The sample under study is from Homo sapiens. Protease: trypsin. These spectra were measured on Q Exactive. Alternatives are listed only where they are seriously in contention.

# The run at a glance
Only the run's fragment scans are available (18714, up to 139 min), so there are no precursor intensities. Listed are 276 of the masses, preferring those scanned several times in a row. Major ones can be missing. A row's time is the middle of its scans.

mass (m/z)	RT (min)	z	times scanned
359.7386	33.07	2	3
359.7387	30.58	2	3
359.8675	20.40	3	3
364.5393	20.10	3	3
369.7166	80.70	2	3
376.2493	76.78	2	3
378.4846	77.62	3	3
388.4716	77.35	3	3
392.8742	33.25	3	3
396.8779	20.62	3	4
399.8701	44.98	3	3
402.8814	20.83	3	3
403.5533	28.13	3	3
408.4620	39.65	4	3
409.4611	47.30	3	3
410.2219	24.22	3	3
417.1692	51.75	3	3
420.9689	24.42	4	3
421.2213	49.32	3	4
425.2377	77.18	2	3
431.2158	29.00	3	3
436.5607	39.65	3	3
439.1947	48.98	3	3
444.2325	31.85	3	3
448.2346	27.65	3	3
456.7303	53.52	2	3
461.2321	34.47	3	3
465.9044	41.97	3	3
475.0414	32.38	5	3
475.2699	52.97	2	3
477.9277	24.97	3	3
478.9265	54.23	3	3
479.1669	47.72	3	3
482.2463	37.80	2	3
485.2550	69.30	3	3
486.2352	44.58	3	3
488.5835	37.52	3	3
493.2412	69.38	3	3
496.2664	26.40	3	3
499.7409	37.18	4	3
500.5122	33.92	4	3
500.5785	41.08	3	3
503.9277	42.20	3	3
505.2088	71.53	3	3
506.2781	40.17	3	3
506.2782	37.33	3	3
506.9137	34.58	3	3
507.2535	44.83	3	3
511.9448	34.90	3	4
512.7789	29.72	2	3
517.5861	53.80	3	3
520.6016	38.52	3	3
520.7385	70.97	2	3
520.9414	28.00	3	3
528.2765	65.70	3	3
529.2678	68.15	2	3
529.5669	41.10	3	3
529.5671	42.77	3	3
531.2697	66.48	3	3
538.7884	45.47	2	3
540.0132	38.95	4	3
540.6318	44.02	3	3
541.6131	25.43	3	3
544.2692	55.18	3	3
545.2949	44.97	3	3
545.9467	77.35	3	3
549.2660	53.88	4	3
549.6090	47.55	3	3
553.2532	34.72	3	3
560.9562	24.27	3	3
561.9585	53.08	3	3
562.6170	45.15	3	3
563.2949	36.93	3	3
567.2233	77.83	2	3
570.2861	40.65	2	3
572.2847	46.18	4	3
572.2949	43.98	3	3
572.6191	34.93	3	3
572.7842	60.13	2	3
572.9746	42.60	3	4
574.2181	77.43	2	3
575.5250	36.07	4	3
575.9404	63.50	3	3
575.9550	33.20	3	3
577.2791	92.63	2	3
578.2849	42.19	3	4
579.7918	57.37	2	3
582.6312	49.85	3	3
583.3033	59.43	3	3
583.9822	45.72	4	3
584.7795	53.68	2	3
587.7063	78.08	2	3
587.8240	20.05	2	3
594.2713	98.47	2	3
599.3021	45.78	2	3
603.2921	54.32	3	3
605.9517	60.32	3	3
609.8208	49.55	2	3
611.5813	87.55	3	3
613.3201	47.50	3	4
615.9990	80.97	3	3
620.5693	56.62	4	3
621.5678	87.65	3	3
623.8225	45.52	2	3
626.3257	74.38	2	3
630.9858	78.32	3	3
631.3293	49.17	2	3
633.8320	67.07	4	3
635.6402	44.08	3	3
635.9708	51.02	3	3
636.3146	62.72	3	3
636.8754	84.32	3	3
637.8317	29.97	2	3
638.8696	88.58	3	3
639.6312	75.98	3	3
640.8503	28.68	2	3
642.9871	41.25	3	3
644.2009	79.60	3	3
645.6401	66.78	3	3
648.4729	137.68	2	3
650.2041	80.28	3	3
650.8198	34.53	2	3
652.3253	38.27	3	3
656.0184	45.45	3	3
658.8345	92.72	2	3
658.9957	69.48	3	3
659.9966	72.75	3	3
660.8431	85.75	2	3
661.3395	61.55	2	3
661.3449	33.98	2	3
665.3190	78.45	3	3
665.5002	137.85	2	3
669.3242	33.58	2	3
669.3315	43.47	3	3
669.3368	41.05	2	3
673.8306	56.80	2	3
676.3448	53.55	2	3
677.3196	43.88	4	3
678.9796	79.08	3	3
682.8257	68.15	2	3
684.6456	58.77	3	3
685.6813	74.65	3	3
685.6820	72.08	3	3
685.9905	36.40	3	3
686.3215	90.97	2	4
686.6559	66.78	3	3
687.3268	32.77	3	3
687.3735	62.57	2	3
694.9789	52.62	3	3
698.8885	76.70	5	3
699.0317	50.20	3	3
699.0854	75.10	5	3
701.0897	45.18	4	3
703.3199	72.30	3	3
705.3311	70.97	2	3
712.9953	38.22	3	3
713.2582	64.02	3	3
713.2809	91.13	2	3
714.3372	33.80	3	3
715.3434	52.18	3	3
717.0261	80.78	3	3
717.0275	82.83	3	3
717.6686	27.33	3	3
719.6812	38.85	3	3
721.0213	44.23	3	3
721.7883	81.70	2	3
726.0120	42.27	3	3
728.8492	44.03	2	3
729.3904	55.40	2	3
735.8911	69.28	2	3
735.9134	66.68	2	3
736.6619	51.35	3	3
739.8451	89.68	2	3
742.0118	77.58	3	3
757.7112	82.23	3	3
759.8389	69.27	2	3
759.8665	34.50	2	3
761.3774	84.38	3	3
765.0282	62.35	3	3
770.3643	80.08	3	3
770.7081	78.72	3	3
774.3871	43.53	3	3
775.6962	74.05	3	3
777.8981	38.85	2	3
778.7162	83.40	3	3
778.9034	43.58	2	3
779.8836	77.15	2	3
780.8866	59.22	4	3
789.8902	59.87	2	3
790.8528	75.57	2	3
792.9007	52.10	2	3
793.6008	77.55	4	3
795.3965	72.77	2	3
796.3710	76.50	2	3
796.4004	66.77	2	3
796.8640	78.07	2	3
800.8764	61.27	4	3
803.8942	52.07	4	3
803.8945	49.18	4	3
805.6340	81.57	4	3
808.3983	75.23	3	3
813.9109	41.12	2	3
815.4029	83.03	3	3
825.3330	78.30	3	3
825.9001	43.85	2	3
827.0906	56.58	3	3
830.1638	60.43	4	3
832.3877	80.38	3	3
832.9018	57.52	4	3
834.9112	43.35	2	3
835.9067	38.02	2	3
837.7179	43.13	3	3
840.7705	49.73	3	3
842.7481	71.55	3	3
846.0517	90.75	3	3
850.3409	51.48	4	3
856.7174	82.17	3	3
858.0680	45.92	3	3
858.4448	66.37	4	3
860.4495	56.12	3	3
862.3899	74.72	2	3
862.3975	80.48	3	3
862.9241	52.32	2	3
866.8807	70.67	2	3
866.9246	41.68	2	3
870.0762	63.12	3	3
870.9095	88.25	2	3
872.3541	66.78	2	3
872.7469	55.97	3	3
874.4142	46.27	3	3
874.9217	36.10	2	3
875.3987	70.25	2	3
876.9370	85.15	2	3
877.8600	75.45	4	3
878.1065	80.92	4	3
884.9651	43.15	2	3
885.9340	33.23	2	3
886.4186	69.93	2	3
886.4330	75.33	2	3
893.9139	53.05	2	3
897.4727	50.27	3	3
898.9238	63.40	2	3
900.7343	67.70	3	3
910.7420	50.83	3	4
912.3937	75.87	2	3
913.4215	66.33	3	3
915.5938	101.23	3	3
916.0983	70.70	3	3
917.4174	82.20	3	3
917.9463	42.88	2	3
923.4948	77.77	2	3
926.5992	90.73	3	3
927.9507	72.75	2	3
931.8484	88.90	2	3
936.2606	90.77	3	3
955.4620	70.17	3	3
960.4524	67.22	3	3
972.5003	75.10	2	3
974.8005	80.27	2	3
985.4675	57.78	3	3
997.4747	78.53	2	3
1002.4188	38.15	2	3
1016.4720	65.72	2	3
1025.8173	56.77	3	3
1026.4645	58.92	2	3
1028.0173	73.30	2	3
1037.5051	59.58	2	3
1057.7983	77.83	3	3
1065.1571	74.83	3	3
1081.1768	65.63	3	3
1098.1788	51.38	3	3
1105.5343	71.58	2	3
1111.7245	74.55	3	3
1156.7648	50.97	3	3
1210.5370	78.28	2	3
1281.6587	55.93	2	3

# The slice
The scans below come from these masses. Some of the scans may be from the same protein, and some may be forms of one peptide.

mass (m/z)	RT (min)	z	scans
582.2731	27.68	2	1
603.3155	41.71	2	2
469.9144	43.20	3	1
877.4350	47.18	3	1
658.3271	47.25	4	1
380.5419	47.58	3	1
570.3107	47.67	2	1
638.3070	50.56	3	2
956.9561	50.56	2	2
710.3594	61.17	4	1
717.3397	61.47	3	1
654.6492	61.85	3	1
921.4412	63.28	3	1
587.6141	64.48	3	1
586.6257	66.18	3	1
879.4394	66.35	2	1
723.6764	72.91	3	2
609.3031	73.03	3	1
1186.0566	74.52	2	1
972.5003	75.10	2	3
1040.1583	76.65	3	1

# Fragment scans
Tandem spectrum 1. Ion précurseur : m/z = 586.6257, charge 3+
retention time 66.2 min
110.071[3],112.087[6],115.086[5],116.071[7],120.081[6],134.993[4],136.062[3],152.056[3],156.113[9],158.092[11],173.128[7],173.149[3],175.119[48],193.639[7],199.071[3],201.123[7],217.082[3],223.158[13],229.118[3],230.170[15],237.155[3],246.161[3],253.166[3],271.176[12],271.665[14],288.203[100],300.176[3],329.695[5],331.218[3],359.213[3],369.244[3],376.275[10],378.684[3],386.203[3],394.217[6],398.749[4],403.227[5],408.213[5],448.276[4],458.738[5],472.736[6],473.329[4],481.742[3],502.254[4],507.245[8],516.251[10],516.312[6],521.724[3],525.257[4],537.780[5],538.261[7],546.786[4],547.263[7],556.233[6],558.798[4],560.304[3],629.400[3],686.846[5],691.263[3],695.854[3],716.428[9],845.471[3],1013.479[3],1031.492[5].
Best hit: [TMT6plex]-RSS[Phospho]GSEESILDLR
Reliability: fairly high
Other possibilities: [TMT6plex]-RS[Phospho]SGSEESILDLR, very low
Annotation for the first candidate:
110.071[3] = none,112.087[6] = R-NH3 immonium,115.086[5] = none,116.071[7] = none,120.081[6] = none,134.993[4] = none,136.062[3] = none,152.056[3] = none,156.113[9] = none,158.092[11] = y1-NH3,173.128[7] = internal SI-CO,173.149[3] = none,175.119[48] = y1,193.639[7] = b1²⁺,199.071[3] = internal SE-H2O,201.123[7] = internal SI,217.082[3] = internal SE,223.158[13] = none,229.118[3] = internal LD,230.170[15] = tag ion,237.155[3] = b2²⁺,246.161[3] = none,253.166[3] = none,271.176[12] = y2-NH3,271.665[14] = b3-H3PO4²⁺,288.203[100] = y2,300.176[3] = b4-H3PO4²⁺,329.695[5] = none,331.218[3] = none,359.213[3] = none,369.244[3] = none,376.275[10] = none,378.684[3] = none,386.203[3] = y3-NH3,394.217[6] = none,398.749[4] = none,403.227[5] = y3,408.213[5] = b6-H3PO4²⁺,448.276[4] = none,458.738[5] = none,472.736[6] = b7-H3PO4²⁺,473.329[4] = none,481.742[3] = none,502.254[4] = none,507.245[8] = none,516.251[10] = b8-H3PO4²⁺,516.312[6] = y4,521.724[3] = b7²⁺,525.257[4] = none,537.780[5] = none,538.261[7] = none,546.786[4] = none,547.263[7] = none,556.233[6] = b8-H2O²⁺,558.798[4] = none,560.304[3] = none,629.400[3] = y5,686.846[5] = b11-H3PO4²⁺,691.263[3] = none,695.854[3] = none,716.428[9] = y6,845.471[3] = y7,1013.479[3] = none,1031.492[5] = b8-H3PO4.

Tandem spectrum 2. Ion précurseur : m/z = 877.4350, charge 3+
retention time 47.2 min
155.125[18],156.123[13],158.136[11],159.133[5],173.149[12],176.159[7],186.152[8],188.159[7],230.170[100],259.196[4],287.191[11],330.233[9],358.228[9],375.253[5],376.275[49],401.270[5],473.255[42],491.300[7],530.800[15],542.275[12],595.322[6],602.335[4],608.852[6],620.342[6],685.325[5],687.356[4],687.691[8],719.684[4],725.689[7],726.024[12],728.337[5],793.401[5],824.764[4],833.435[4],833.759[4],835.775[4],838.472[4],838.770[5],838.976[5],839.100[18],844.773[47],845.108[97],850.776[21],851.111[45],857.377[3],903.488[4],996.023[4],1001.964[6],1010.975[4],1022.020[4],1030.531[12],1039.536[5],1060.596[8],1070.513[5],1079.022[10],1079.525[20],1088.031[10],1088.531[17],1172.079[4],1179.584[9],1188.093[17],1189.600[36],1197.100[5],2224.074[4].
Best hit: [TMT6plex]-GADS[Phospho]GEEK[TMT6plex]EEGINREDK[TMT6plex]
Reliability: high
Annotation:
155.125[18] = none,156.123[13] = none,158.136[11] = none,159.133[5] = none,173.149[12] = none,176.159[7] = none,186.152[8] = none,188.159[7] = none,230.170[100] = tag ion,259.196[4] = a1,287.191[11] = b1,330.233[9] = a2,358.228[9] = b2,375.253[5] = none,376.275[49] = y1,401.270[5] = none,473.255[42] = b3,491.300[7] = y2,530.800[15] = y7²⁺,542.275[12] = b4-H3PO4,595.322[6] = y8²⁺,602.335[4] = y3-H2O,608.852[6] = none,620.342[6] = y3,685.325[5] = none,687.356[4] = none,687.691[8] = none,719.684[4] = none,725.689[7] = none,726.024[12] = none,728.337[5] = b6-H3PO4,793.401[5] = none,824.764[4] = none,833.435[4] = none,833.759[4] = none,835.775[4] = none,838.472[4] = y10²⁺,838.770[5] = none,838.976[5] = y10²⁺ 13C,839.100[18] = none,844.773[47] = parent-H3PO4³⁺,845.108[97] = parent-H3PO4³⁺ 13C,850.776[21] = none,851.111[45] = none,857.377[3] = b7-H3PO4,903.488[4] = none,996.023[4] = y13²⁺,1001.964[6] = none,1010.975[4] = none,1022.020[4] = none,1030.531[12] = y14-H3PO4²⁺,1039.536[5] = none,1060.596[8] = y7,1070.513[5] = none,1079.022[10] = b16-H3PO4²⁺,1079.525[20] = y14²⁺,1088.031[10] = none,1088.531[17] = none,1172.079[4] = none,1179.584[9] = none,1188.093[17] = none,1189.600[36] = none,1197.100[5] = none,2224.074[4] = none.

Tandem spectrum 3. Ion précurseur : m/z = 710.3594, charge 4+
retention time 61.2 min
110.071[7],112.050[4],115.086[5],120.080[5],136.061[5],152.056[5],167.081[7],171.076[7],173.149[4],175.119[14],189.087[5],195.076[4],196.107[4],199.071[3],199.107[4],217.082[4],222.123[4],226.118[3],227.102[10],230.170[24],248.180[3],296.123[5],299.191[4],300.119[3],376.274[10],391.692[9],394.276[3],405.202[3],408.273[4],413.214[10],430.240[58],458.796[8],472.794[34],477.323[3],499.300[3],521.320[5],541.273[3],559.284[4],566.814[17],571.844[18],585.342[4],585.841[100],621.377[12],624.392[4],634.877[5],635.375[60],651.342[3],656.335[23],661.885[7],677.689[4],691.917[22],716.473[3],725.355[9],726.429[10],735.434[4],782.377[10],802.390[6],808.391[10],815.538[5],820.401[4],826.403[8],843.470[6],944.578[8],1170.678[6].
Best hit: [TMT6plex]-EK[TMT6plex]VEPEVLSTDTQTS[Phospho]PEPGTR
Reliability: fairly high
Annotation:
110.071[7] = none,112.050[4] = none,115.086[5] = none,120.080[5] = none,136.061[5] = none,152.056[5] = none,167.081[7] = none,171.076[7] = internal ST-H2O,173.149[4] = none,175.119[14] = y1,189.087[5] = internal ST,195.076[4] = none,196.107[4] = none,199.071[3] = internal TD-H2O,199.107[4] = internal EP-CO,217.082[4] = internal TD,222.123[4] = none,226.118[3] = none,227.102[10] = internal EP,230.170[24] = tag ion,248.180[3] = none,296.123[5] = none,299.191[4] = none,300.119[3] = none,376.274[10] = none,391.692[9] = none,394.276[3] = none,405.202[3] = none,408.273[4] = b3²⁺,413.214[10] = y4-NH3,430.240[58] = y4,458.796[8] = none,472.794[34] = b4²⁺,477.323[3] = none,499.300[3] = none,521.320[5] = b5²⁺,541.273[3] = y5-H2O,559.284[4] = y5,566.814[17] = none,571.844[18] = none,585.342[4] = none,585.841[100] = b6²⁺,621.377[12] = none,624.392[4] = none,634.877[5] = none,635.375[60] = b7²⁺,651.342[3] = none,656.335[23] = y6,661.885[7] = none,677.689[4] = none,691.917[22] = b8²⁺,716.473[3] = b2,725.355[9] = y7-H3PO4,726.429[10] = b9-H2O²⁺,735.434[4] = b9²⁺,782.377[10] = none,802.390[6] = none,808.391[10] = none,815.538[5] = b3,820.401[4] = none,826.403[8] = y8-H3PO4,843.470[6] = b11²⁺,944.578[8] = b4,1170.678[6] = b6.

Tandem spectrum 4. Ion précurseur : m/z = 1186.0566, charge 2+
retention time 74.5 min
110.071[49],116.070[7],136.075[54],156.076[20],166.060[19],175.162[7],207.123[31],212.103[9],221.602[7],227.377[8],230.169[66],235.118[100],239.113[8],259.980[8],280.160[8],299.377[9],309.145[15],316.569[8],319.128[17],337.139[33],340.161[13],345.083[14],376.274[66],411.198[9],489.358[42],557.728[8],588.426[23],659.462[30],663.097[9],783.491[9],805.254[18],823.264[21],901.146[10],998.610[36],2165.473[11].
Best hit: no confident match

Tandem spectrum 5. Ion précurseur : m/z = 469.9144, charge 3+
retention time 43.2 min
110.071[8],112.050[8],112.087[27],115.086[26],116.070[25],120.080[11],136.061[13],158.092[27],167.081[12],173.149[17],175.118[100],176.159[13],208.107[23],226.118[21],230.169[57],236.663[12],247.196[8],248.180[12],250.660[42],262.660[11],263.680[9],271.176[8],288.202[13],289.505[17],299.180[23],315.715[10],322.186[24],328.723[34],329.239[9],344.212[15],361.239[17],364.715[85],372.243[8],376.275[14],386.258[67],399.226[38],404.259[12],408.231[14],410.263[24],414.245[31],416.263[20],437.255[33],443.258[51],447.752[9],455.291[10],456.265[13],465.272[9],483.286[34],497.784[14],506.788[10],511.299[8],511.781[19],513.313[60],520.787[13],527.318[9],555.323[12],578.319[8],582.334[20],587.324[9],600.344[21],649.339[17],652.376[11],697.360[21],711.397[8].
Best hit: [TMT6plex]-NRLDS[Phospho]PQIR
Reliability: high
Annotation:
110.071[8] = none,112.050[8] = none,112.087[27] = R-NH3 immonium,115.086[26] = none,116.070[25] = none,120.080[11] = none,136.061[13] = none,158.092[27] = y1-NH3,167.081[12] = none,173.149[17] = none,175.118[100] = y1,176.159[13] = none,208.107[23] = none,226.118[21] = none,230.169[57] = tag ion,236.663[12] = none,247.196[8] = none,248.180[12] = none,250.660[42] = b2²⁺,262.660[11] = none,263.680[9] = none,271.176[8] = y2-NH3,288.202[13] = y2,289.505[17] = none,299.180[23] = none,315.715[10] = none,322.186[24] = none,328.723[34] = none,329.239[9] = none,344.212[15] = b1,361.239[17] = none,364.715[85] = b4²⁺,372.243[8] = none,376.275[14] = none,386.258[67] = none,399.226[38] = b5-H3PO4²⁺,404.259[12] = none,408.231[14] = none,410.263[24] = none,414.245[31] = none,416.263[20] = y3,437.255[33] = parent-H3PO4³⁺,443.258[51] = none,447.752[9] = b6-H3PO4²⁺,455.291[10] = none,456.265[13] = none,465.272[9] = none,483.286[34] = b2-NH3,497.784[14] = none,506.788[10] = none,511.299[8] = none,511.781[19] = b7-H3PO4²⁺,513.313[60] = y4,520.787[13] = none,527.318[9] = none,555.323[12] = none,578.319[8] = none,582.334[20] = y5-H3PO4,587.324[9] = none,600.344[21] = none,649.339[17] = none,652.376[11] = none,697.360[21] = y6-H3PO4,711.397[8] = b4-NH3.

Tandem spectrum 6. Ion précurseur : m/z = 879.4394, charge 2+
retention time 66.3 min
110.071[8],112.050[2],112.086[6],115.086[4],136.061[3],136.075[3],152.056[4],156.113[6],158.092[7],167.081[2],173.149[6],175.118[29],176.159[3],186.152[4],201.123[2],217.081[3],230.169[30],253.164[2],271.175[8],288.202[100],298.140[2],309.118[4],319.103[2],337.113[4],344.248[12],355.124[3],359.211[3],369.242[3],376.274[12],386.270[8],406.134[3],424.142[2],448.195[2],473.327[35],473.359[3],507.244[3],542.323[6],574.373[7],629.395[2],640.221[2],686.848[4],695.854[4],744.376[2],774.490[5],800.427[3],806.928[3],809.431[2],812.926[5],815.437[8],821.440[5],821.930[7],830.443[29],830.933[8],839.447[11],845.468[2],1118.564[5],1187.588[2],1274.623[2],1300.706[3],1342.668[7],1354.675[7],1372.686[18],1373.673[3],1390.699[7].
Same neutral mass as scan 1, in a different charge state and at about the same time. Shared peaks include scan 1's y1, y2, y5 and y7.
Best hit: [TMT6plex]-RSS[Phospho]GSEESILDLR
Reliability: fairly high
Other possibilities: [TMT6plex]-RS[Phospho]SGSEESILDLR, very low
Annotation for the first candidate:
110.071[8] = none,112.050[2] = none,112.086[6] = R-NH3 immonium,115.086[4] = none,136.061[3] = none,136.075[3] = none,152.056[4] = none,156.113[6] = none,158.092[7] = y1-NH3,167.081[2] = none,173.149[6] = none,175.118[29] = y1,176.159[3] = none,186.152[4] = none,201.123[2] = internal SI,217.081[3] = internal SE,230.169[30] = tag ion,253.164[2] = none,271.175[8] = y2-NH3,288.202[100] = y2,298.140[2] = none,309.118[4] = none,319.103[2] = none,337.113[4] = none,344.248[12] = none,355.124[3] = none,359.211[3] = none,369.242[3] = none,376.274[12] = none,386.270[8] = b1,406.134[3] = none,424.142[2] = none,448.195[2] = b6-H2O²⁺,473.327[35] = none,473.359[3] = none,507.244[3] = none,542.323[6] = b3-H3PO4,574.373[7] = none,629.395[2] = y5,640.221[2] = none,686.848[4] = b11-H3PO4²⁺,695.854[4] = none,744.376[2] = none,774.490[5] = none,800.427[3] = none,806.928[3] = none,809.431[2] = none,812.926[5] = none,815.437[8] = none,821.440[5] = none,821.930[7] = none,830.443[29] = parent-H3PO4²⁺,830.933[8] = none,839.447[11] = none,845.468[2] = y7,1118.564[5] = y10,1187.588[2] = y11-H3PO4,1274.623[2] = y12-H3PO4,1300.706[3] = none,1342.668[7] = none,1354.675[7] = none,1372.686[18] = b11-H3PO4,1373.673[3] = none,1390.699[7] = none.

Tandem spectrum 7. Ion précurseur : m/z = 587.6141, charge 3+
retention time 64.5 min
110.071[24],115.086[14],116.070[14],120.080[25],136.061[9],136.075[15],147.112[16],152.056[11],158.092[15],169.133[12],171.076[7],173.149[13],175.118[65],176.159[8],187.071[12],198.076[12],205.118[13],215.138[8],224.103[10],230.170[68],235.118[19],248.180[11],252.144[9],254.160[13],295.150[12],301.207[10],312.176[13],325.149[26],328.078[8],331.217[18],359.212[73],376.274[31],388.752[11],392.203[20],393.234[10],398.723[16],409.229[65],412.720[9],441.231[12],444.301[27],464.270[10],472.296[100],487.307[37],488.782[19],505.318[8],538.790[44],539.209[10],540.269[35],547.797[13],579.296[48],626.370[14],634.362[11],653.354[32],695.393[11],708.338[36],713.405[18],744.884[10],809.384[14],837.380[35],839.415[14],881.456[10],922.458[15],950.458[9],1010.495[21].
Best hit: [TMT6plex]-EIPGS[Phospho]EGELMPHR
Reliability: high
Annotation:
110.071[24] = H immonium,115.086[14] = none,116.070[14] = none,120.080[25] = none,136.061[9] = none,136.075[15] = none,147.112[16] = none,152.056[11] = none,158.092[15] = y1-NH3,169.133[12] = none,171.076[7] = none,173.149[13] = none,175.118[65] = y1,176.159[8] = none,187.071[12] = internal EG,198.076[12] = none,205.118[13] = y3²⁺,215.138[8] = none,224.103[10] = none,230.170[68] = tag ion,235.118[19] = internal PH,248.180[11] = none,252.144[9] = none,254.160[13] = none,295.150[12] = y2-NH3,301.207[10] = none,312.176[13] = y2,325.149[26] = none,328.078[8] = none,331.217[18] = a1,359.212[73] = b1,376.274[31] = none,388.752[11] = none,392.203[20] = y3-NH3,393.234[10] = none,398.723[16] = none,409.229[65] = y3,412.720[9] = none,441.231[12] = none,444.301[27] = a2,464.270[10] = none,472.296[100] = b2,487.307[37] = none,488.782[19] = none,505.318[8] = none,538.790[44] = none,539.209[10] = none,540.269[35] = y4,547.797[13] = none,579.296[48] = none,626.370[14] = b4,634.362[11] = none,653.354[32] = y5,695.393[11] = b5-H3PO4,708.338[36] = none,713.405[18] = none,744.884[10] = none,809.384[14] = none,837.380[35] = none,839.415[14] = y7,881.456[10] = b7-H3PO4,922.458[15] = none,950.458[9] = none,1010.495[21] = b8-H3PO4.

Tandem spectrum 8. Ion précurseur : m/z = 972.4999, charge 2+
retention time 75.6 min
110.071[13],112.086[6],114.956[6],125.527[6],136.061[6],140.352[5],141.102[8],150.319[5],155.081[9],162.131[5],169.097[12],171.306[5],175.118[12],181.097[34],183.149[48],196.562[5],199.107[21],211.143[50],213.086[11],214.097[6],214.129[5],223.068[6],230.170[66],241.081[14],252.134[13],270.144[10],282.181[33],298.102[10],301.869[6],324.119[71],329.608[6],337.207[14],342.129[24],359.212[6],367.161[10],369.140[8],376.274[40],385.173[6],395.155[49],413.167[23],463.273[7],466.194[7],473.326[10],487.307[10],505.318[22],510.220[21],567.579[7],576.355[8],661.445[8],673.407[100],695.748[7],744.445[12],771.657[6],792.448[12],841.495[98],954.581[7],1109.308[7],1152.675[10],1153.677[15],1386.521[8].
Best hit: [Acetyl]-S[Phospho]ETAPLAPTIPAPAEK[TMT6plex]
Reliability: low
Other possibilities: [Acetyl]-SET[Phospho]APLAPTIPAPAEK[TMT6plex], low
Annotation for the first candidate:
110.071[13] = none,112.086[6] = none,114.956[6] = none,125.527[6] = none,136.061[6] = none,140.352[5] = none,141.102[8] = none,150.319[5] = none,155.081[9] = none,162.131[5] = none,169.097[12] = none,171.306[5] = none,175.118[12] = none,181.097[34] = none,183.149[48] = none,196.562[5] = none,199.107[21] = none,211.143[50] = none,213.086[11] = none,214.097[6] = none,214.129[5] = none,223.068[6] = none,230.170[66] = tag ion,241.081[14] = b2-H3PO4,252.134[13] = internal TAP-H2O,270.144[10] = internal TAP,282.181[33] = internal APL,298.102[10] = none,301.869[6] = none,324.119[71] = none,329.608[6] = none,337.207[14] = none,342.129[24] = b3-H3PO4,359.212[6] = none,367.161[10] = none,369.140[8] = none,376.274[40] = y1,385.173[6] = none,395.155[49] = none,413.167[23] = b4-H3PO4,463.273[7] = none,466.194[7] = none,473.326[10] = none,487.307[10] = y2-H2O,505.318[22] = y2,510.220[21] = b5-H3PO4,567.579[7] = none,576.355[8] = y3,661.445[8] = none,673.407[100] = y4,695.748[7] = none,744.445[12] = y5,771.657[6] = none,792.448[12] = none,841.495[98] = y6,954.581[7] = y7,1109.308[7] = none,1152.675[10] = y9,1153.677[15] = none,1386.521[8] = none.

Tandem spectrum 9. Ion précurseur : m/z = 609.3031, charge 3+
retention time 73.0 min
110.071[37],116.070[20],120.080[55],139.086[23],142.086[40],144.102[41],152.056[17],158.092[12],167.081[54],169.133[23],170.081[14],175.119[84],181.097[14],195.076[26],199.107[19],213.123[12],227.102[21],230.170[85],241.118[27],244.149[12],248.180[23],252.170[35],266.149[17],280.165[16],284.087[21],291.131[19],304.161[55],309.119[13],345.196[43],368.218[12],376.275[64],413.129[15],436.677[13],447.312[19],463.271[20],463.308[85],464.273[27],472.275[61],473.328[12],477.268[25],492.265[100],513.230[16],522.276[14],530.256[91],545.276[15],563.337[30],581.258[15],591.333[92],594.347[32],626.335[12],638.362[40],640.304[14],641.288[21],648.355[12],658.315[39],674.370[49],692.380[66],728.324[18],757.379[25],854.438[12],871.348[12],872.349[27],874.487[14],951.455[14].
Best hit: [TMT6plex]-DFVTIS[Phospho]PVQPEER
Reliability: high
Annotation:
110.071[37] = none,116.070[20] = none,120.080[55] = F immonium,139.086[23] = none,142.086[40] = none,144.102[41] = none,152.056[17] = none,158.092[12] = y1-NH3,167.081[54] = none,169.133[23] = none,170.081[14] = none,175.119[84] = y1,181.097[14] = none,195.076[26] = none,199.107[19] = internal PE-CO,213.123[12] = none,227.102[21] = internal PE,230.170[85] = tag ion,241.118[27] = none,244.149[12] = none,248.180[23] = none,252.170[35] = none,266.149[17] = none,280.165[16] = none,284.087[21] = none,291.131[19] = none,304.161[55] = y2,309.119[13] = none,345.196[43] = b1,368.218[12] = none,376.275[64] = none,413.129[15] = none,436.677[13] = none,447.312[19] = none,463.271[20] = none,463.308[85] = none,464.273[27] = a2,472.275[61] = none,473.328[12] = none,477.268[25] = none,492.265[100] = b2,513.230[16] = y4-NH3,522.276[14] = none,530.256[91] = y4,545.276[15] = none,563.337[30] = a3,581.258[15] = none,591.333[92] = b3,594.347[32] = none,626.335[12] = none,638.362[40] = none,640.304[14] = y5-H2O,641.288[21] = y5-NH3,648.355[12] = none,658.315[39] = y5,674.370[49] = b4-H2O,692.380[66] = b4,728.324[18] = none,757.379[25] = y6,854.438[12] = y7,871.348[12] = none,872.349[27] = none,874.487[14] = b6-H3PO4,951.455[14] = none.

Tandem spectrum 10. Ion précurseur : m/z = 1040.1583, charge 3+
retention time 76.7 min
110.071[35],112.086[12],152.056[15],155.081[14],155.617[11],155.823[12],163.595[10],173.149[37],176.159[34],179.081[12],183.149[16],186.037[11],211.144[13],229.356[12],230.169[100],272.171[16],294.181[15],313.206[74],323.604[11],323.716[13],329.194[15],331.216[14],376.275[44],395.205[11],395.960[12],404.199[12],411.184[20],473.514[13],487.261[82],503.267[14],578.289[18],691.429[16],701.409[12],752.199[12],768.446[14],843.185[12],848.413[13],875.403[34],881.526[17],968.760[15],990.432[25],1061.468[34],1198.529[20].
Best hit: [TMT6plex]-T[Phospho]PSASILEEPLTEQNHADC[Carbamidomethyl]LDSAGPR with an M+1 precursor
Reliability: medium
Other possibilities: [TMT6plex]-TPS[Phospho]ASILEEPLTEQNHADC[Carbamidomethyl]LDSAGPR with an M+1 precursor, very low; [TMT6plex]-T[Phospho]PSASILEEPLTEQN[Deamidated]HADC[Carbamidomethyl]LDSAGPR, very low
Annotation for the first candidate:
110.071[35] = H immonium,112.086[12] = R-NH3 immonium,152.056[15] = none,155.081[14] = none,155.617[11] = none,155.823[12] = none,163.595[10] = none,173.149[37] = none,176.159[34] = none,179.081[12] = none,183.149[16] = none,186.037[11] = none,211.144[13] = none,229.356[12] = none,230.169[100] = tag ion,272.171[16] = y2,294.181[15] = none,313.206[74] = none,323.604[11] = none,323.716[13] = none,329.194[15] = y3,331.216[14] = none,376.275[44] = none,395.205[11] = none,395.960[12] = none,404.199[12] = none,411.184[20] = b1,473.514[13] = none,487.261[82] = y5,503.267[14] = none,578.289[18] = none,691.429[16] = none,701.409[12] = none,752.199[12] = none,768.446[14] = b6-H3PO4,843.185[12] = none,848.413[13] = b6-H2O,875.403[34] = y8,881.526[17] = b7-H3PO4,968.760[15] = none,990.432[25] = y9,1061.468[34] = y10,1198.529[20] = y11.

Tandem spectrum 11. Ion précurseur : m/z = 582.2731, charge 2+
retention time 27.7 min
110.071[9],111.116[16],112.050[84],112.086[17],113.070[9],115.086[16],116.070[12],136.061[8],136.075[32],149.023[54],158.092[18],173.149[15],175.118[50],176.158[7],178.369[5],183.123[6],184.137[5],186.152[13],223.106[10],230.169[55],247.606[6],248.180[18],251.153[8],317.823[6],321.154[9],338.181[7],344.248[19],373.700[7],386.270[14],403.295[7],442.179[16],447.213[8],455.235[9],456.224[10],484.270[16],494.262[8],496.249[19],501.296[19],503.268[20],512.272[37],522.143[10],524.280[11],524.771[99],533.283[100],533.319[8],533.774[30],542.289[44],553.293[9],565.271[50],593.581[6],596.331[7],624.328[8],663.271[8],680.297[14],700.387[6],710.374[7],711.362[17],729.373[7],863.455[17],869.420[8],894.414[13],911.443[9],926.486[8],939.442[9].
Best hit: [TMT6plex]-RDS[Phospho]ASYR
Reliability: fairly high
Annotation:
110.071[9] = none,111.116[16] = none,112.050[84] = none,112.086[17] = R-NH3 immonium,113.070[9] = none,115.086[16] = none,116.070[12] = none,136.061[8] = none,136.075[32] = Y immonium,149.023[54] = none,158.092[18] = y1-NH3,173.149[15] = none,175.118[50] = y1,176.158[7] = none,178.369[5] = none,183.123[6] = none,184.137[5] = none,186.152[13] = none,223.106[10] = none,230.169[55] = tag ion,247.606[6] = none,248.180[18] = none,251.153[8] = none,317.823[6] = none,321.154[9] = y2-NH3,338.181[7] = y2,344.248[19] = none,373.700[7] = none,386.270[14] = b1,403.295[7] = none,442.179[16] = none,447.213[8] = none,455.235[9] = none,456.224[10] = none,484.270[16] = b2-NH3,494.262[8] = none,496.249[19] = y4,501.296[19] = b2,503.268[20] = none,512.272[37] = none,522.143[10] = none,524.280[11] = none,524.771[99] = none,533.283[100] = parent-H3PO4²⁺,533.319[8] = none,533.774[30] = none,542.289[44] = none,553.293[9] = none,565.271[50] = y5-H3PO4,593.581[6] = none,596.331[7] = none,624.328[8] = none,663.271[8] = none,680.297[14] = y6-H3PO4,700.387[6] = none,710.374[7] = none,711.362[17] = none,729.373[7] = none,863.455[17] = none,869.420[8] = none,894.414[13] = none,911.443[9] = none,926.486[8] = none,939.442[9] = none.

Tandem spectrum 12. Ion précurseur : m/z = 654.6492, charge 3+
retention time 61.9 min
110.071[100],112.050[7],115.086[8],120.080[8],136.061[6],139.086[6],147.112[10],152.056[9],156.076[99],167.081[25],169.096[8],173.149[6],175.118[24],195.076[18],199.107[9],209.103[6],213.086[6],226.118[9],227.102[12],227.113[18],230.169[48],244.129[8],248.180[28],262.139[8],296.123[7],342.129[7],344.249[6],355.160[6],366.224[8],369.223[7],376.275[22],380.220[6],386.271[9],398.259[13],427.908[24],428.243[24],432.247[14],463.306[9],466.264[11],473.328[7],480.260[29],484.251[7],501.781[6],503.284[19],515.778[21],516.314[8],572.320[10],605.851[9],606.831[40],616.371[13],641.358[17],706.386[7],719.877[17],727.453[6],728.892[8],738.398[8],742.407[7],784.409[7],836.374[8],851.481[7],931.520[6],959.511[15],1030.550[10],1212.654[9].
Best hit: [TMT6plex]-RFPEAEALS[Phospho]PEQAAH
Reliability: high
Annotation:
110.071[100] = H immonium,112.050[7] = none,115.086[8] = none,120.080[8] = F immonium,136.061[6] = none,139.086[6] = none,147.112[10] = none,152.056[9] = none,156.076[99] = y1,167.081[25] = none,169.096[8] = none,173.149[6] = none,175.118[24] = none,195.076[18] = none,199.107[9] = internal PE-CO,209.103[6] = y2-H2O,213.086[6] = none,226.118[9] = none,227.102[12] = internal PE,227.113[18] = y2,230.169[48] = tag ion,244.129[8] = none,248.180[28] = none,262.139[8] = none,296.123[7] = none,342.129[7] = none,344.249[6] = none,355.160[6] = internal PEQ,366.224[8] = none,369.223[7] = none,376.275[22] = none,380.220[6] = b4²⁺,386.271[9] = b1,398.259[13] = none,427.908[24] = none,428.243[24] = none,432.247[14] = none,463.306[9] = none,466.264[11] = none,473.328[7] = none,480.260[29] = b6²⁺,484.251[7] = none,501.781[6] = none,503.284[19] = none,515.778[21] = b7²⁺,516.314[8] = b2-NH3,572.320[10] = b8²⁺,605.851[9] = none,606.831[40] = b9-H3PO4²⁺,616.371[13] = none,641.358[17] = none,706.386[7] = none,719.877[17] = b11-H3PO4²⁺,727.453[6] = none,728.892[8] = none,738.398[8] = none,742.407[7] = b4-NH3,784.409[7] = none,836.374[8] = none,851.481[7] = none,931.520[6] = a6,959.511[15] = b6,1030.550[10] = b7,1212.654[9] = b9-H3PO4.

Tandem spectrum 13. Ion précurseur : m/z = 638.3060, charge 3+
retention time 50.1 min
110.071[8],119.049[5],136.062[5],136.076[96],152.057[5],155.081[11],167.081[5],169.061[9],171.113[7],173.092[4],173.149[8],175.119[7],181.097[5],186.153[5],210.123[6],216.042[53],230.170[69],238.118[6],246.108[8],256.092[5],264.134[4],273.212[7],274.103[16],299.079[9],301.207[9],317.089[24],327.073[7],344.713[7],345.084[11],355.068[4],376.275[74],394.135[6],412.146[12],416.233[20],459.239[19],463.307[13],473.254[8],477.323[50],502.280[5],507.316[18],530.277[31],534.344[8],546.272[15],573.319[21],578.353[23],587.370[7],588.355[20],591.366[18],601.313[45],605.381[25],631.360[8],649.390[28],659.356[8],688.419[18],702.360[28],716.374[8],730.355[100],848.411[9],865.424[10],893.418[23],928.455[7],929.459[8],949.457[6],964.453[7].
Best hit: [TMT6plex]-ADGGAEYATY[Phospho]QTK[TMT6plex]
Reliability: fairly high
Annotation:
110.071[8] = none,119.049[5] = none,136.062[5] = none,136.076[96] = Y immonium,152.057[5] = none,155.081[11] = internal AT-H2O,167.081[5] = none,169.061[9] = none,171.113[7] = none,173.092[4] = internal AT,173.149[8] = none,175.119[7] = none,181.097[5] = none,186.153[5] = none,210.123[6] = none,216.042[53] = Y(ph) immonium,230.170[69] = tag ion,238.118[6] = none,246.108[8] = none,256.092[5] = none,264.134[4] = none,273.212[7] = a1,274.103[16] = none,299.079[9] = none,301.207[9] = b1,317.089[24] = internal TY[Phospho]-CO,327.073[7] = internal TY[Phospho]-H2O,344.713[7] = none,345.084[11] = internal TY[Phospho],355.068[4] = none,376.275[74] = y1,394.135[6] = none,412.146[12] = none,416.233[20] = b2,459.239[19] = none,463.307[13] = none,473.254[8] = b3,477.323[50] = y2,502.280[5] = a4,507.316[18] = none,530.277[31] = b4,534.344[8] = none,546.272[15] = none,573.319[21] = a5,578.353[23] = none,587.370[7] = y3-H2O,588.355[20] = y3-NH3,591.366[18] = none,601.313[45] = b5,605.381[25] = y3,631.360[8] = none,649.390[28] = none,659.356[8] = none,688.419[18] = none,702.360[28] = a6,716.374[8] = none,730.355[100] = b6,848.411[9] = y4,865.424[10] = a7,893.418[23] = b7,928.455[7] = none,929.459[8] = none,949.457[6] = y5,964.453[7] = b8.

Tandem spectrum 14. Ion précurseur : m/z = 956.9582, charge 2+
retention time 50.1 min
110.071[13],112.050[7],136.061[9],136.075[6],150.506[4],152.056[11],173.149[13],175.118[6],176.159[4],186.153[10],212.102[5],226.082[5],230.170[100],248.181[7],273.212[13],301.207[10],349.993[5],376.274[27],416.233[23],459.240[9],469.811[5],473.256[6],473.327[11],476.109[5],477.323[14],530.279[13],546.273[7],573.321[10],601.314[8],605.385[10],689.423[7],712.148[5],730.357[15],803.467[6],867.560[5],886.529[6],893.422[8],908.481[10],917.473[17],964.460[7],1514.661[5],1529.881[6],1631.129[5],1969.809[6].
Same neutral mass as scan 13, at another charge and at about the same time. The peaks in common include that scan's b4, b5, b6, b7, b8, y1, y2 and y3.
Best hit: [TMT6plex]-ADGGAEYATY[Phospho]QTK[TMT6plex]
Reliability: low
Other possibilities: [TMT6plex]-ADGGAEYAT[Phospho]YQTK[TMT6plex], low
Annotation for the first candidate:
110.071[13] = none,112.050[7] = none,136.061[9] = none,136.075[6] = Y immonium,150.506[4] = none,152.056[11] = none,173.149[13] = none,175.118[6] = none,176.159[4] = none,186.153[10] = none,212.102[5] = none,226.082[5] = none,230.170[100] = tag ion,248.181[7] = none,273.212[13] = a1,301.207[10] = b1,349.993[5] = none,376.274[27] = y1,416.233[23] = b2,459.240[9] = none,469.811[5] = none,473.256[6] = b3,473.327[11] = none,476.109[5] = none,477.323[14] = y2,530.279[13] = b4,546.273[7] = none,573.321[10] = a5,601.314[8] = b5,605.385[10] = y3,689.423[7] = none,712.148[5] = none,730.357[15] = b6,803.467[6] = none,867.560[5] = none,886.529[6] = none,893.422[8] = b7,908.481[10] = none,917.473[17] = none,964.460[7] = b8,1514.661[5] = none,1529.881[6] = none,1631.129[5] = none,1969.809[6] = none.

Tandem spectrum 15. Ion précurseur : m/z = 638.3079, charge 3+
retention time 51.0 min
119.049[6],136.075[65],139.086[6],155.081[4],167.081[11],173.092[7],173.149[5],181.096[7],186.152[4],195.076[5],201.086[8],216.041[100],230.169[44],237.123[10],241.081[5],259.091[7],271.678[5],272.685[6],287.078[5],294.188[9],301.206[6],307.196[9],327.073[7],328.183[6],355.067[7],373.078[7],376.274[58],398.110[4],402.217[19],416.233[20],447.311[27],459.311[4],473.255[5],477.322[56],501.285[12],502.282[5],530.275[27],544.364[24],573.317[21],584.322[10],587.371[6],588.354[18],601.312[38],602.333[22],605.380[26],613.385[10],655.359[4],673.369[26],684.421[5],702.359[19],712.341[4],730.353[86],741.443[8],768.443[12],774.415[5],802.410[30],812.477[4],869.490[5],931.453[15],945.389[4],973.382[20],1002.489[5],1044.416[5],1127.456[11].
The same precursor as scan 13. A modification may sit on another residue here, which would move the fragments between the two sites. The peaks in common include that scan's b2, b3, b4, b5, b6, y1, y2 and y3.
Best hit: [TMT6plex]-ADGGAEY[Phospho]ATYQTK[TMT6plex]
Reliability: high
Annotation:
119.049[6] = none,136.075[65] = Y immonium,139.086[6] = none,155.081[4] = internal AT-H2O,167.081[11] = none,173.092[7] = internal AT,173.149[5] = none,181.096[7] = none,186.152[4] = none,195.076[5] = none,201.086[8] = internal AE,216.041[100] = Y(ph) immonium,230.169[44] = tag ion,237.123[10] = none,241.081[5] = none,259.091[7] = none,271.678[5] = none,272.685[6] = none,287.078[5] = none,294.188[9] = y3-H2O²⁺,301.206[6] = b1,307.196[9] = none,327.073[7] = none,328.183[6] = none,355.067[7] = internal EY[Phospho]-H2O,373.078[7] = internal EY[Phospho],376.274[58] = y1,398.110[4] = none,402.217[19] = none,416.233[20] = b2,447.311[27] = none,459.311[4] = y2-H2O,473.255[5] = b3,477.322[56] = y2,501.285[12] = none,502.282[5] = a4,530.275[27] = b4,544.364[24] = none,573.317[21] = a5,584.322[10] = none,587.371[6] = y3-H2O,588.354[18] = y3-NH3,601.312[38] = b5,602.333[22] = none,605.380[26] = y3,613.385[10] = none,655.359[4] = none,673.369[26] = none,684.421[5] = none,702.359[19] = a6,712.341[4] = b6-H2O,730.353[86] = b6,741.443[8] = none,768.443[12] = y4,774.415[5] = none,802.410[30] = none,812.477[4] = none,869.490[5] = y5,931.453[15] = none,945.389[4] = a7,973.382[20] = b7,1002.489[5] = none,1044.416[5] = b8,1127.456[11] = b9-H2O.

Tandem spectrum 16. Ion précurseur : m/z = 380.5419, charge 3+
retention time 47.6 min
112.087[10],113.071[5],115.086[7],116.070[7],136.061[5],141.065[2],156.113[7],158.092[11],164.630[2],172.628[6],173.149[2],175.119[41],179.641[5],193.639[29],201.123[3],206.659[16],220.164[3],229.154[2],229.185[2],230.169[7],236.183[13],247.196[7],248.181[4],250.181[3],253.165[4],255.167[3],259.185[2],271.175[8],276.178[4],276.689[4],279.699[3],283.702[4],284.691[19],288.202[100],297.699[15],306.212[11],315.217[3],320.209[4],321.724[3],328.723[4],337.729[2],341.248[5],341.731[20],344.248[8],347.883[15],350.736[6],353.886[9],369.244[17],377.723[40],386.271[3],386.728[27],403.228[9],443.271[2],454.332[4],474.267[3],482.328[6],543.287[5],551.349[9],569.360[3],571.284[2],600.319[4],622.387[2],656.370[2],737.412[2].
Best hit: [TMT6plex]-RLS[Phospho]ADIR
Reliability: high
Annotation:
112.087[10] = R-NH3 immonium,113.071[5] = none,115.086[7] = none,116.070[7] = none,136.061[5] = none,141.065[2] = none,156.113[7] = none,158.092[11] = y1-NH3,164.630[2] = none,172.628[6] = none,173.149[2] = none,175.119[41] = y1,179.641[5] = none,193.639[29] = b1²⁺,201.123[3] = none,206.659[16] = none,220.164[3] = none,229.154[2] = none,229.185[2] = none,230.169[7] = tag ion,236.183[13] = none,247.196[7] = none,248.181[4] = none,250.181[3] = b2²⁺,253.165[4] = none,255.167[3] = none,259.185[2] = none,271.175[8] = y2-NH3,276.178[4] = none,276.689[4] = none,279.699[3] = none,283.702[4] = none,284.691[19] = b3-H3PO4²⁺,288.202[100] = y2,297.699[15] = none,306.212[11] = none,315.217[3] = none,320.209[4] = b4-H3PO4²⁺,321.724[3] = none,328.723[4] = none,337.729[2] = none,341.248[5] = none,341.731[20] = none,344.248[8] = none,347.883[15] = parent-H3PO4³⁺,350.736[6] = none,353.886[9] = none,369.244[17] = none,377.723[40] = b5-H3PO4²⁺,386.271[3] = b1,386.728[27] = none,403.228[9] = y3,443.271[2] = none,454.332[4] = none,474.267[3] = y4,482.328[6] = b2-NH3,543.287[5] = y5-H3PO4,551.349[9] = none,569.360[3] = none,571.284[2] = none,600.319[4] = none,622.387[2] = none,656.370[2] = y6-H3PO4,737.412[2] = none.

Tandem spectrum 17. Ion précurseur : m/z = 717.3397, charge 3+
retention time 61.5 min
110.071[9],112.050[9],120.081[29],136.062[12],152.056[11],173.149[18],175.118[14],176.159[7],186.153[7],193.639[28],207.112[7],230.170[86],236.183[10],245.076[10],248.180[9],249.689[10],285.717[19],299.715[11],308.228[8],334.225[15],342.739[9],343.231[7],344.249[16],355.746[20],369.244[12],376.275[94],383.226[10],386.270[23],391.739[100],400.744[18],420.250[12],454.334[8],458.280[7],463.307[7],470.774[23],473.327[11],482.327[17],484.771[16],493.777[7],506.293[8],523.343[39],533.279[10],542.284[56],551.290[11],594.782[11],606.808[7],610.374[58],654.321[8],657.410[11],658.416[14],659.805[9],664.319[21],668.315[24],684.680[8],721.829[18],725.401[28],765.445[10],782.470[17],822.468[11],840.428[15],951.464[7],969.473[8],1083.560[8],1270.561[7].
Best hit: [TMT6plex]-RIVS[Phospho]DGEDEDDSFK[TMT6plex]
Reliability: high
Annotation:
110.071[9] = none,112.050[9] = none,120.081[29] = F immonium,136.062[12] = none,152.056[11] = none,173.149[18] = none,175.118[14] = none,176.159[7] = none,186.153[7] = none,193.639[28] = b1²⁺,207.112[7] = none,230.170[86] = tag ion,236.183[10] = none,245.076[10] = internal ED,248.180[9] = none,249.689[10] = none,285.717[19] = none,299.715[11] = b3²⁺,308.228[8] = none,334.225[15] = b4-H3PO4²⁺,342.739[9] = none,343.231[7] = none,344.249[16] = none,355.746[20] = none,369.244[12] = none,376.275[94] = y1,383.226[10] = none,386.270[23] = b1,391.739[100] = b5-H3PO4²⁺,400.744[18] = none,420.250[12] = b6-H3PO4²⁺,454.334[8] = none,458.280[7] = none,463.307[7] = none,470.774[23] = none,473.327[11] = none,482.327[17] = b2-NH3,484.771[16] = b7-H3PO4²⁺,493.777[7] = none,506.293[8] = none,523.343[39] = y2,533.279[10] = none,542.284[56] = b8-H3PO4²⁺,551.290[11] = none,594.782[11] = none,606.808[7] = b9-H3PO4²⁺,610.374[58] = y3,654.321[8] = none,657.410[11] = none,658.416[14] = none,659.805[9] = none,664.319[21] = b10-H3PO4²⁺,668.315[24] = none,684.680[8] = parent-H3PO4³⁺,721.829[18] = b11-H3PO4²⁺,725.401[28] = y4,765.445[10] = none,782.470[17] = b5-H3PO4,822.468[11] = none,840.428[15] = y5,951.464[7] = y6-H2O,969.473[8] = y6,1083.560[8] = b8-H3PO4,1270.561[7] = y9.

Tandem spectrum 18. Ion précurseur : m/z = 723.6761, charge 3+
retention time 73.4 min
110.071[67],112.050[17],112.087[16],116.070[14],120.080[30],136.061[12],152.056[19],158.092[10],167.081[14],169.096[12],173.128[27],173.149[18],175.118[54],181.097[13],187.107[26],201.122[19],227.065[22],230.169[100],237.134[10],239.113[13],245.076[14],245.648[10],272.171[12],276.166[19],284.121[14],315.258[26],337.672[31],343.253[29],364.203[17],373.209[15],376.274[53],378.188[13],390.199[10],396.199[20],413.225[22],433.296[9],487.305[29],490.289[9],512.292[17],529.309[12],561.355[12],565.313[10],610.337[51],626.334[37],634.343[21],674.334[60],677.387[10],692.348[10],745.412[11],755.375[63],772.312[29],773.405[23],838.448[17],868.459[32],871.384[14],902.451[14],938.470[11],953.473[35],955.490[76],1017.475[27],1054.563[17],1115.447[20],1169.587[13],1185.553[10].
Best hit: [TMT6plex]-LM[Oxidation]S[Phospho]DVEDVSLENVHTR
Reliability: high
Annotation:
110.071[67] = H immonium,112.050[17] = none,112.087[16] = R-NH3 immonium,116.070[14] = none,120.080[30] = none,136.061[12] = none,152.056[19] = none,158.092[10] = y1-NH3,167.081[14] = none,169.096[12] = internal VS-H2O,173.128[27] = internal SL-CO,173.149[18] = none,175.118[54] = y1,181.097[13] = none,187.107[26] = internal VS,201.122[19] = internal SL,227.065[22] = internal ED-H2O,230.169[100] = tag ion,237.134[10] = internal VH,239.113[13] = internal HT,245.076[14] = internal ED,245.648[10] = none,272.171[12] = none,276.166[19] = y2,284.121[14] = none,315.258[26] = a1,337.672[31] = none,343.253[29] = b1,364.203[17] = none,373.209[15] = none,376.274[53] = none,378.188[13] = y6²⁺,390.199[10] = none,396.199[20] = y3-NH3,413.225[22] = y3,433.296[9] = none,487.305[29] = none,490.289[9] = b2,512.292[17] = y4,529.309[12] = none,561.355[12] = none,565.313[10] = none,610.337[51] = none,626.334[37] = y5,634.343[21] = none,674.334[60] = b4-H3PO4,677.387[10] = none,692.348[10] = none,745.412[11] = none,755.375[63] = y6,772.312[29] = b4,773.405[23] = b5-H3PO4,838.448[17] = none,868.459[32] = y7,871.384[14] = b5,902.451[14] = b6-H3PO4,938.470[11] = y8-NH3,953.473[35] = none,955.490[76] = y8,1017.475[27] = b7-H3PO4,1054.563[17] = y9,1115.447[20] = b7,1169.587[13] = y10,1185.553[10] = none.

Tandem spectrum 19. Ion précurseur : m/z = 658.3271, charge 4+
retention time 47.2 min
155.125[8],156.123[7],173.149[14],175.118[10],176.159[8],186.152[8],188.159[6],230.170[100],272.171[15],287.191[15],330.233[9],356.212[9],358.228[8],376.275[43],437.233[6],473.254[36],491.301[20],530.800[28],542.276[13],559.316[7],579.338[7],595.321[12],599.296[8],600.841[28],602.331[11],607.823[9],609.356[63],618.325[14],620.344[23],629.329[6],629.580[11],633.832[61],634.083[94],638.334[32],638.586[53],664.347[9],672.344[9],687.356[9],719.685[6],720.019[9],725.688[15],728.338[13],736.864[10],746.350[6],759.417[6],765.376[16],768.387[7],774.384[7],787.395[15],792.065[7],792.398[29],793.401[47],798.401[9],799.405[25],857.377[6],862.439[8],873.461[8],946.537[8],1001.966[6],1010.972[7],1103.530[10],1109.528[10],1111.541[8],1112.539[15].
Same neutral mass as scan 2, at another charge and at about the same time. Recurring here: that scan's b1, b2, b3, y1, y2, y3, y7²⁺ and y8²⁺.
Best hit: [TMT6plex]-GADS[Phospho]GEEK[TMT6plex]EEGINREDK[TMT6plex]
Reliability: high
Annotation:
155.125[8] = none,156.123[7] = none,173.149[14] = none,175.118[10] = none,176.159[8] = none,186.152[8] = none,188.159[6] = none,230.170[100] = tag ion,272.171[15] = none,287.191[15] = b1,330.233[9] = a2,356.212[9] = none,358.228[8] = b2,376.275[43] = y1,437.233[6] = y5-NH3²⁺,473.254[36] = b3,491.301[20] = y2,530.800[28] = y7²⁺,542.276[13] = b4-H3PO4,559.316[7] = y10³⁺,579.338[7] = none,595.321[12] = y8²⁺,599.296[8] = b5-H3PO4,600.841[28] = none,602.331[11] = y11³⁺,607.823[9] = b8-H3PO4²⁺,609.356[63] = none,618.325[14] = none,620.344[23] = y3,629.329[6] = none,629.580[11] = none,633.832[61] = parent-H3PO4⁴⁺,634.083[94] = parent-H3PO4⁴⁺ 13C,638.334[32] = none,638.586[53] = none,664.347[9] = y13³⁺,672.344[9] = b9-H3PO4²⁺,687.356[9] = none,719.685[6] = none,720.019[9] = y14³⁺,725.688[15] = none,728.338[13] = b6-H3PO4,736.864[10] = b10-H3PO4²⁺,746.350[6] = none,759.417[6] = y4-NH3,765.376[16] = b11-H3PO4²⁺,768.387[7] = none,774.384[7] = none,787.395[15] = none,792.065[7] = none,792.398[29] = none,793.401[47] = none,798.401[9] = none,799.405[25] = none,857.377[6] = b7-H3PO4,862.439[8] = none,873.461[8] = y5-NH3,946.537[8] = none,1001.966[6] = none,1010.972[7] = none,1103.530[10] = none,1109.528[10] = none,1111.541[8] = none,1112.539[15] = none.

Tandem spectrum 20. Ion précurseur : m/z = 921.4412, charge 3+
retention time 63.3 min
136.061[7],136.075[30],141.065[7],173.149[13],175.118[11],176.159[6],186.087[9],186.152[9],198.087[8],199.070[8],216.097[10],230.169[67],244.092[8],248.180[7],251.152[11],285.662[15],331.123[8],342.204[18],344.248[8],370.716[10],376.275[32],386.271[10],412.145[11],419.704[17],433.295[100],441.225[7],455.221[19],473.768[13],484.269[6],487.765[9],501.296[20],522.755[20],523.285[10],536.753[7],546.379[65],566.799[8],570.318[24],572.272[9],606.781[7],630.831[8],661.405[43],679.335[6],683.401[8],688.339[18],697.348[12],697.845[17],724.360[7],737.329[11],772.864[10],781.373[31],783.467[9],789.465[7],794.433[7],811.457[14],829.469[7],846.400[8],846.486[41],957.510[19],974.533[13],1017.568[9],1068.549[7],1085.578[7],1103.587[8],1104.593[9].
Best hit: no peptide assigned

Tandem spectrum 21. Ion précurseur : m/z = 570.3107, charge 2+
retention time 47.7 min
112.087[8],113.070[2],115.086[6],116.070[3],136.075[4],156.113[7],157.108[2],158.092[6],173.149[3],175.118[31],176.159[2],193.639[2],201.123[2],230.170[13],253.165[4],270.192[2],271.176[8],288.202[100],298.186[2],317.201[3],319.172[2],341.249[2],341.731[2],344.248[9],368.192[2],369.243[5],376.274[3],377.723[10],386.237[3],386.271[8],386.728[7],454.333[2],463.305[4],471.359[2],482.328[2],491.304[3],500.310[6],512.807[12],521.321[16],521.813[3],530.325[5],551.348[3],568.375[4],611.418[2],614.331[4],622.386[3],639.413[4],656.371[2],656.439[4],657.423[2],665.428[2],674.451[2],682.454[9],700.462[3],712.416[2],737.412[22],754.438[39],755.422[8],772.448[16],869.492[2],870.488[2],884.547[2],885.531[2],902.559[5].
Same neutral mass as scan 16, at another charge and at about the same time. Recurring here: that scan's b1, y1 and y2.
Best hit: [TMT6plex]-RLS[Phospho]ADIR
Reliability: high
Annotation:
112.087[8] = R-NH3 immonium,113.070[2] = none,115.086[6] = none,116.070[3] = none,136.075[4] = none,156.113[7] = none,157.108[2] = y1-H2O,158.092[6] = y1-NH3,173.149[3] = none,175.118[31] = y1,176.159[2] = none,193.639[2] = none,201.123[2] = none,230.170[13] = tag ion,253.165[4] = none,270.192[2] = y2-H2O,271.176[8] = y2-NH3,288.202[100] = y2,298.186[2] = none,317.201[3] = none,319.172[2] = none,341.249[2] = none,341.731[2] = none,344.248[9] = none,368.192[2] = none,369.243[5] = none,376.274[3] = none,377.723[10] = b5-H3PO4²⁺,386.237[3] = none,386.271[8] = b1,386.728[7] = none,454.333[2] = none,463.305[4] = none,471.359[2] = a2,482.328[2] = b2-NH3,491.304[3] = none,500.310[6] = none,512.807[12] = none,521.321[16] = parent-H3PO4²⁺,521.813[3] = none,530.325[5] = none,551.348[3] = none,568.375[4] = b3-H3PO4,611.418[2] = none,614.331[4] = none,622.386[3] = none,639.413[4] = b4-H3PO4,656.371[2] = y6-H3PO4,656.439[4] = none,657.423[2] = none,665.428[2] = none,674.451[2] = none,682.454[9] = none,700.462[3] = none,712.416[2] = none,737.412[22] = none,754.438[39] = b5-H3PO4,755.422[8] = none,772.448[16] = none,869.492[2] = none,870.488[2] = none,884.547[2] = none,885.531[2] = none,902.559[5] = none.

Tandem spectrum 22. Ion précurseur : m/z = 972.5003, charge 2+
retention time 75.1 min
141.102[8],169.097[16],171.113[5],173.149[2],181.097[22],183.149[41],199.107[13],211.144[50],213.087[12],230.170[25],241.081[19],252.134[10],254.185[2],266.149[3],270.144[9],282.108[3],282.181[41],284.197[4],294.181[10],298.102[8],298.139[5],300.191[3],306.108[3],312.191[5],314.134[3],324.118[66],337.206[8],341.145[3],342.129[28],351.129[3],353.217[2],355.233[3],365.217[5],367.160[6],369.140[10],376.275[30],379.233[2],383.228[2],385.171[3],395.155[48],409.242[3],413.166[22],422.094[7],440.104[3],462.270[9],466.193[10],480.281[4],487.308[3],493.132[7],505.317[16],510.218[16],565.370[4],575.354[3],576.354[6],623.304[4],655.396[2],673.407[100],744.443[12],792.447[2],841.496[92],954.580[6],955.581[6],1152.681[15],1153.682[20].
Best hit: [Acetyl]-S[Phospho]ETAPLAPTIPAPAEK[TMT6plex]
Reliability: fairly high
Annotation:
141.102[8] = internal AP-CO,169.097[16] = internal AP,171.113[5] = internal PT-CO,173.149[2] = none,181.097[22] = internal PT-H2O,183.149[41] = internal PL-CO,199.107[13] = internal PT,211.144[50] = internal PL,213.087[12] = none,230.170[25] = tag ion,241.081[19] = b2-H3PO4,252.134[10] = internal TAP-H2O,254.185[2] = none,266.149[3] = internal PAP,270.144[9] = internal TAP,282.108[3] = none,282.181[41] = internal APL,284.197[4] = none,294.181[10] = internal PTI-H2O,298.102[8] = none,298.139[5] = internal PAE,300.191[3] = none,306.108[3] = none,312.191[5] = internal PTI,314.134[3] = none,324.118[66] = none,337.206[8] = none,341.145[3] = none,342.129[28] = b3-H3PO4,351.129[3] = none,353.217[2] = internal APLA,355.233[3] = none,365.217[5] = none,367.160[6] = none,369.140[10] = none,376.275[30] = y1,379.233[2] = internal PLAP,383.228[2] = internal TAPL,385.171[3] = none,395.155[48] = none,409.242[3] = internal PTIP,413.166[22] = b4-H3PO4,422.094[7] = b3-H2O,440.104[3] = b3,462.270[9] = none,466.193[10] = none,480.281[4] = internal PLAPT,487.308[3] = y2-H2O,493.132[7] = b4-H2O,505.317[16] = y2,510.218[16] = b5-H3PO4,565.370[4] = none,575.354[3] = none,576.354[6] = y3,623.304[4] = b6-H3PO4,655.396[2] = y4-H2O,673.407[100] = y4,744.443[12] = y5,792.447[2] = none,841.496[92] = y6,954.580[6] = y7,955.581[6] = y7 13C,1152.681[15] = y9,1153.682[20] = y9 13C.

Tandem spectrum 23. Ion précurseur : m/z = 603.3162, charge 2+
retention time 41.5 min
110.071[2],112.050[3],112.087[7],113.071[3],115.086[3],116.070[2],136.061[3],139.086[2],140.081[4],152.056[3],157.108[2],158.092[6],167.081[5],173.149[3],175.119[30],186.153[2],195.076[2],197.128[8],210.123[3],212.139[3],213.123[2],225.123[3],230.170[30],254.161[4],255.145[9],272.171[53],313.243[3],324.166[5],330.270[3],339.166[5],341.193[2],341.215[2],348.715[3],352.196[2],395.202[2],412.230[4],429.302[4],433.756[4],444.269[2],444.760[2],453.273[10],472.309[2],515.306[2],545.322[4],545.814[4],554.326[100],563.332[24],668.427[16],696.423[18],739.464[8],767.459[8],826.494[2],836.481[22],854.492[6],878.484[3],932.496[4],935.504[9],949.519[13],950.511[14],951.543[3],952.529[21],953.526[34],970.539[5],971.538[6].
Best hit: none found

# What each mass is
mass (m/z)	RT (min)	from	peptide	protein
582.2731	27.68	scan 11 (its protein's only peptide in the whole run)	[TMT6plex]-RDS[Phospho]ASYR	DDX17 (rests on one peptide)
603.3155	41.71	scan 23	unassigned	-
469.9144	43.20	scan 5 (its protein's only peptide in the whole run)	[TMT6plex]-NRLDS[Phospho]PQIR	SRGAP2 (rests on one peptide)
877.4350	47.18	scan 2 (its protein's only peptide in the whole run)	[TMT6plex]-GADS[Phospho]GEEK[TMT6plex]EEGINREDK[TMT6plex]	PBDC1 (rests on one peptide)
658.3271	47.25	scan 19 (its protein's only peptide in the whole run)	[TMT6plex]-GADS[Phospho]GEEK[TMT6plex]EEGINREDK[TMT6plex]	PBDC1 (rests on one peptide)
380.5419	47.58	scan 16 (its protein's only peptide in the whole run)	[TMT6plex]-RLS[Phospho]ADIR	MAST3 (rests on one peptide)
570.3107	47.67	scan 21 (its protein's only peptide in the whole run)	[TMT6plex]-RLS[Phospho]ADIR	MAST3 (rests on one peptide)
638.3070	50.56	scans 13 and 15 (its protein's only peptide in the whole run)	[TMT6plex]-ADGGAEY[Phospho]ATYQTK[TMT6plex]	CD46 (or a close relative) (rests on one peptide)
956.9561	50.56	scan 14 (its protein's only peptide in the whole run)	[TMT6plex]-ADGGAEYATY[Phospho]QTK[TMT6plex] (site uncertain)	CD46 (or a close relative) (rests on one peptide)
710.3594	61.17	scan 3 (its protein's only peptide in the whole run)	[TMT6plex]-EK[TMT6plex]VEPEVLSTDTQTS[Phospho]PEPGTR	KDM5A (rests on one peptide)
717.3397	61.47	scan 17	[TMT6plex]-RIVS[Phospho]DGEDEDDSFK[TMT6plex]	ERCC6L
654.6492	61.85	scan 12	[TMT6plex]-RFPEAEALS[Phospho]PEQAAH	ERCC6L
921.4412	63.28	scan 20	unassigned	-
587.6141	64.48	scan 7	[TMT6plex]-EIPGS[Phospho]EGELMPHR	NSD1
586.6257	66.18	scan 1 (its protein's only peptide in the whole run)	[TMT6plex]-RSS[Phospho]GSEESILDLR (site uncertain)	PPP1R26 (rests on one peptide)
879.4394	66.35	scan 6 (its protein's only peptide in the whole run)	[TMT6plex]-RSS[Phospho]GSEESILDLR (site uncertain)	PPP1R26 (rests on one peptide)
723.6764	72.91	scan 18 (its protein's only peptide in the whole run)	[TMT6plex]-LM[Oxidation]S[Phospho]DVEDVSLENVHTR	BRWD1 (rests on one peptide)
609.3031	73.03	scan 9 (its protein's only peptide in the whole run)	[TMT6plex]-DFVTIS[Phospho]PVQPEER	PIF1 (rests on one peptide)
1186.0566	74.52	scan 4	unassigned	-
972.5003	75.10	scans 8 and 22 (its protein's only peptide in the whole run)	[Acetyl]-S[Phospho]ETAPLAPTIPAPAEK[TMT6plex]	H1-3 (rests on one peptide)
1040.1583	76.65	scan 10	[TMT6plex]-T[Phospho]PSASILEEPLTEQNHADC[Carbamidomethyl]LDSAGPR with an M+1 precursor (modification uncertain)	NSD1

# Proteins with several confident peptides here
- Scans 7 and 10: 2 peptides of Histone-lysine N-methyltransferase, H3 lysine-36 specific (NSD1, Q96L73). These scans cover residues 1208-1233 and 1494-1506 of its 2696 residues.
- Scans 12 and 17: 2 peptides of DNA excision repair protein ERCC-6-like (ERCC6L, Q2NKX8). These scans cover residues 6-20 and 1025-1038 of its 1250 residues.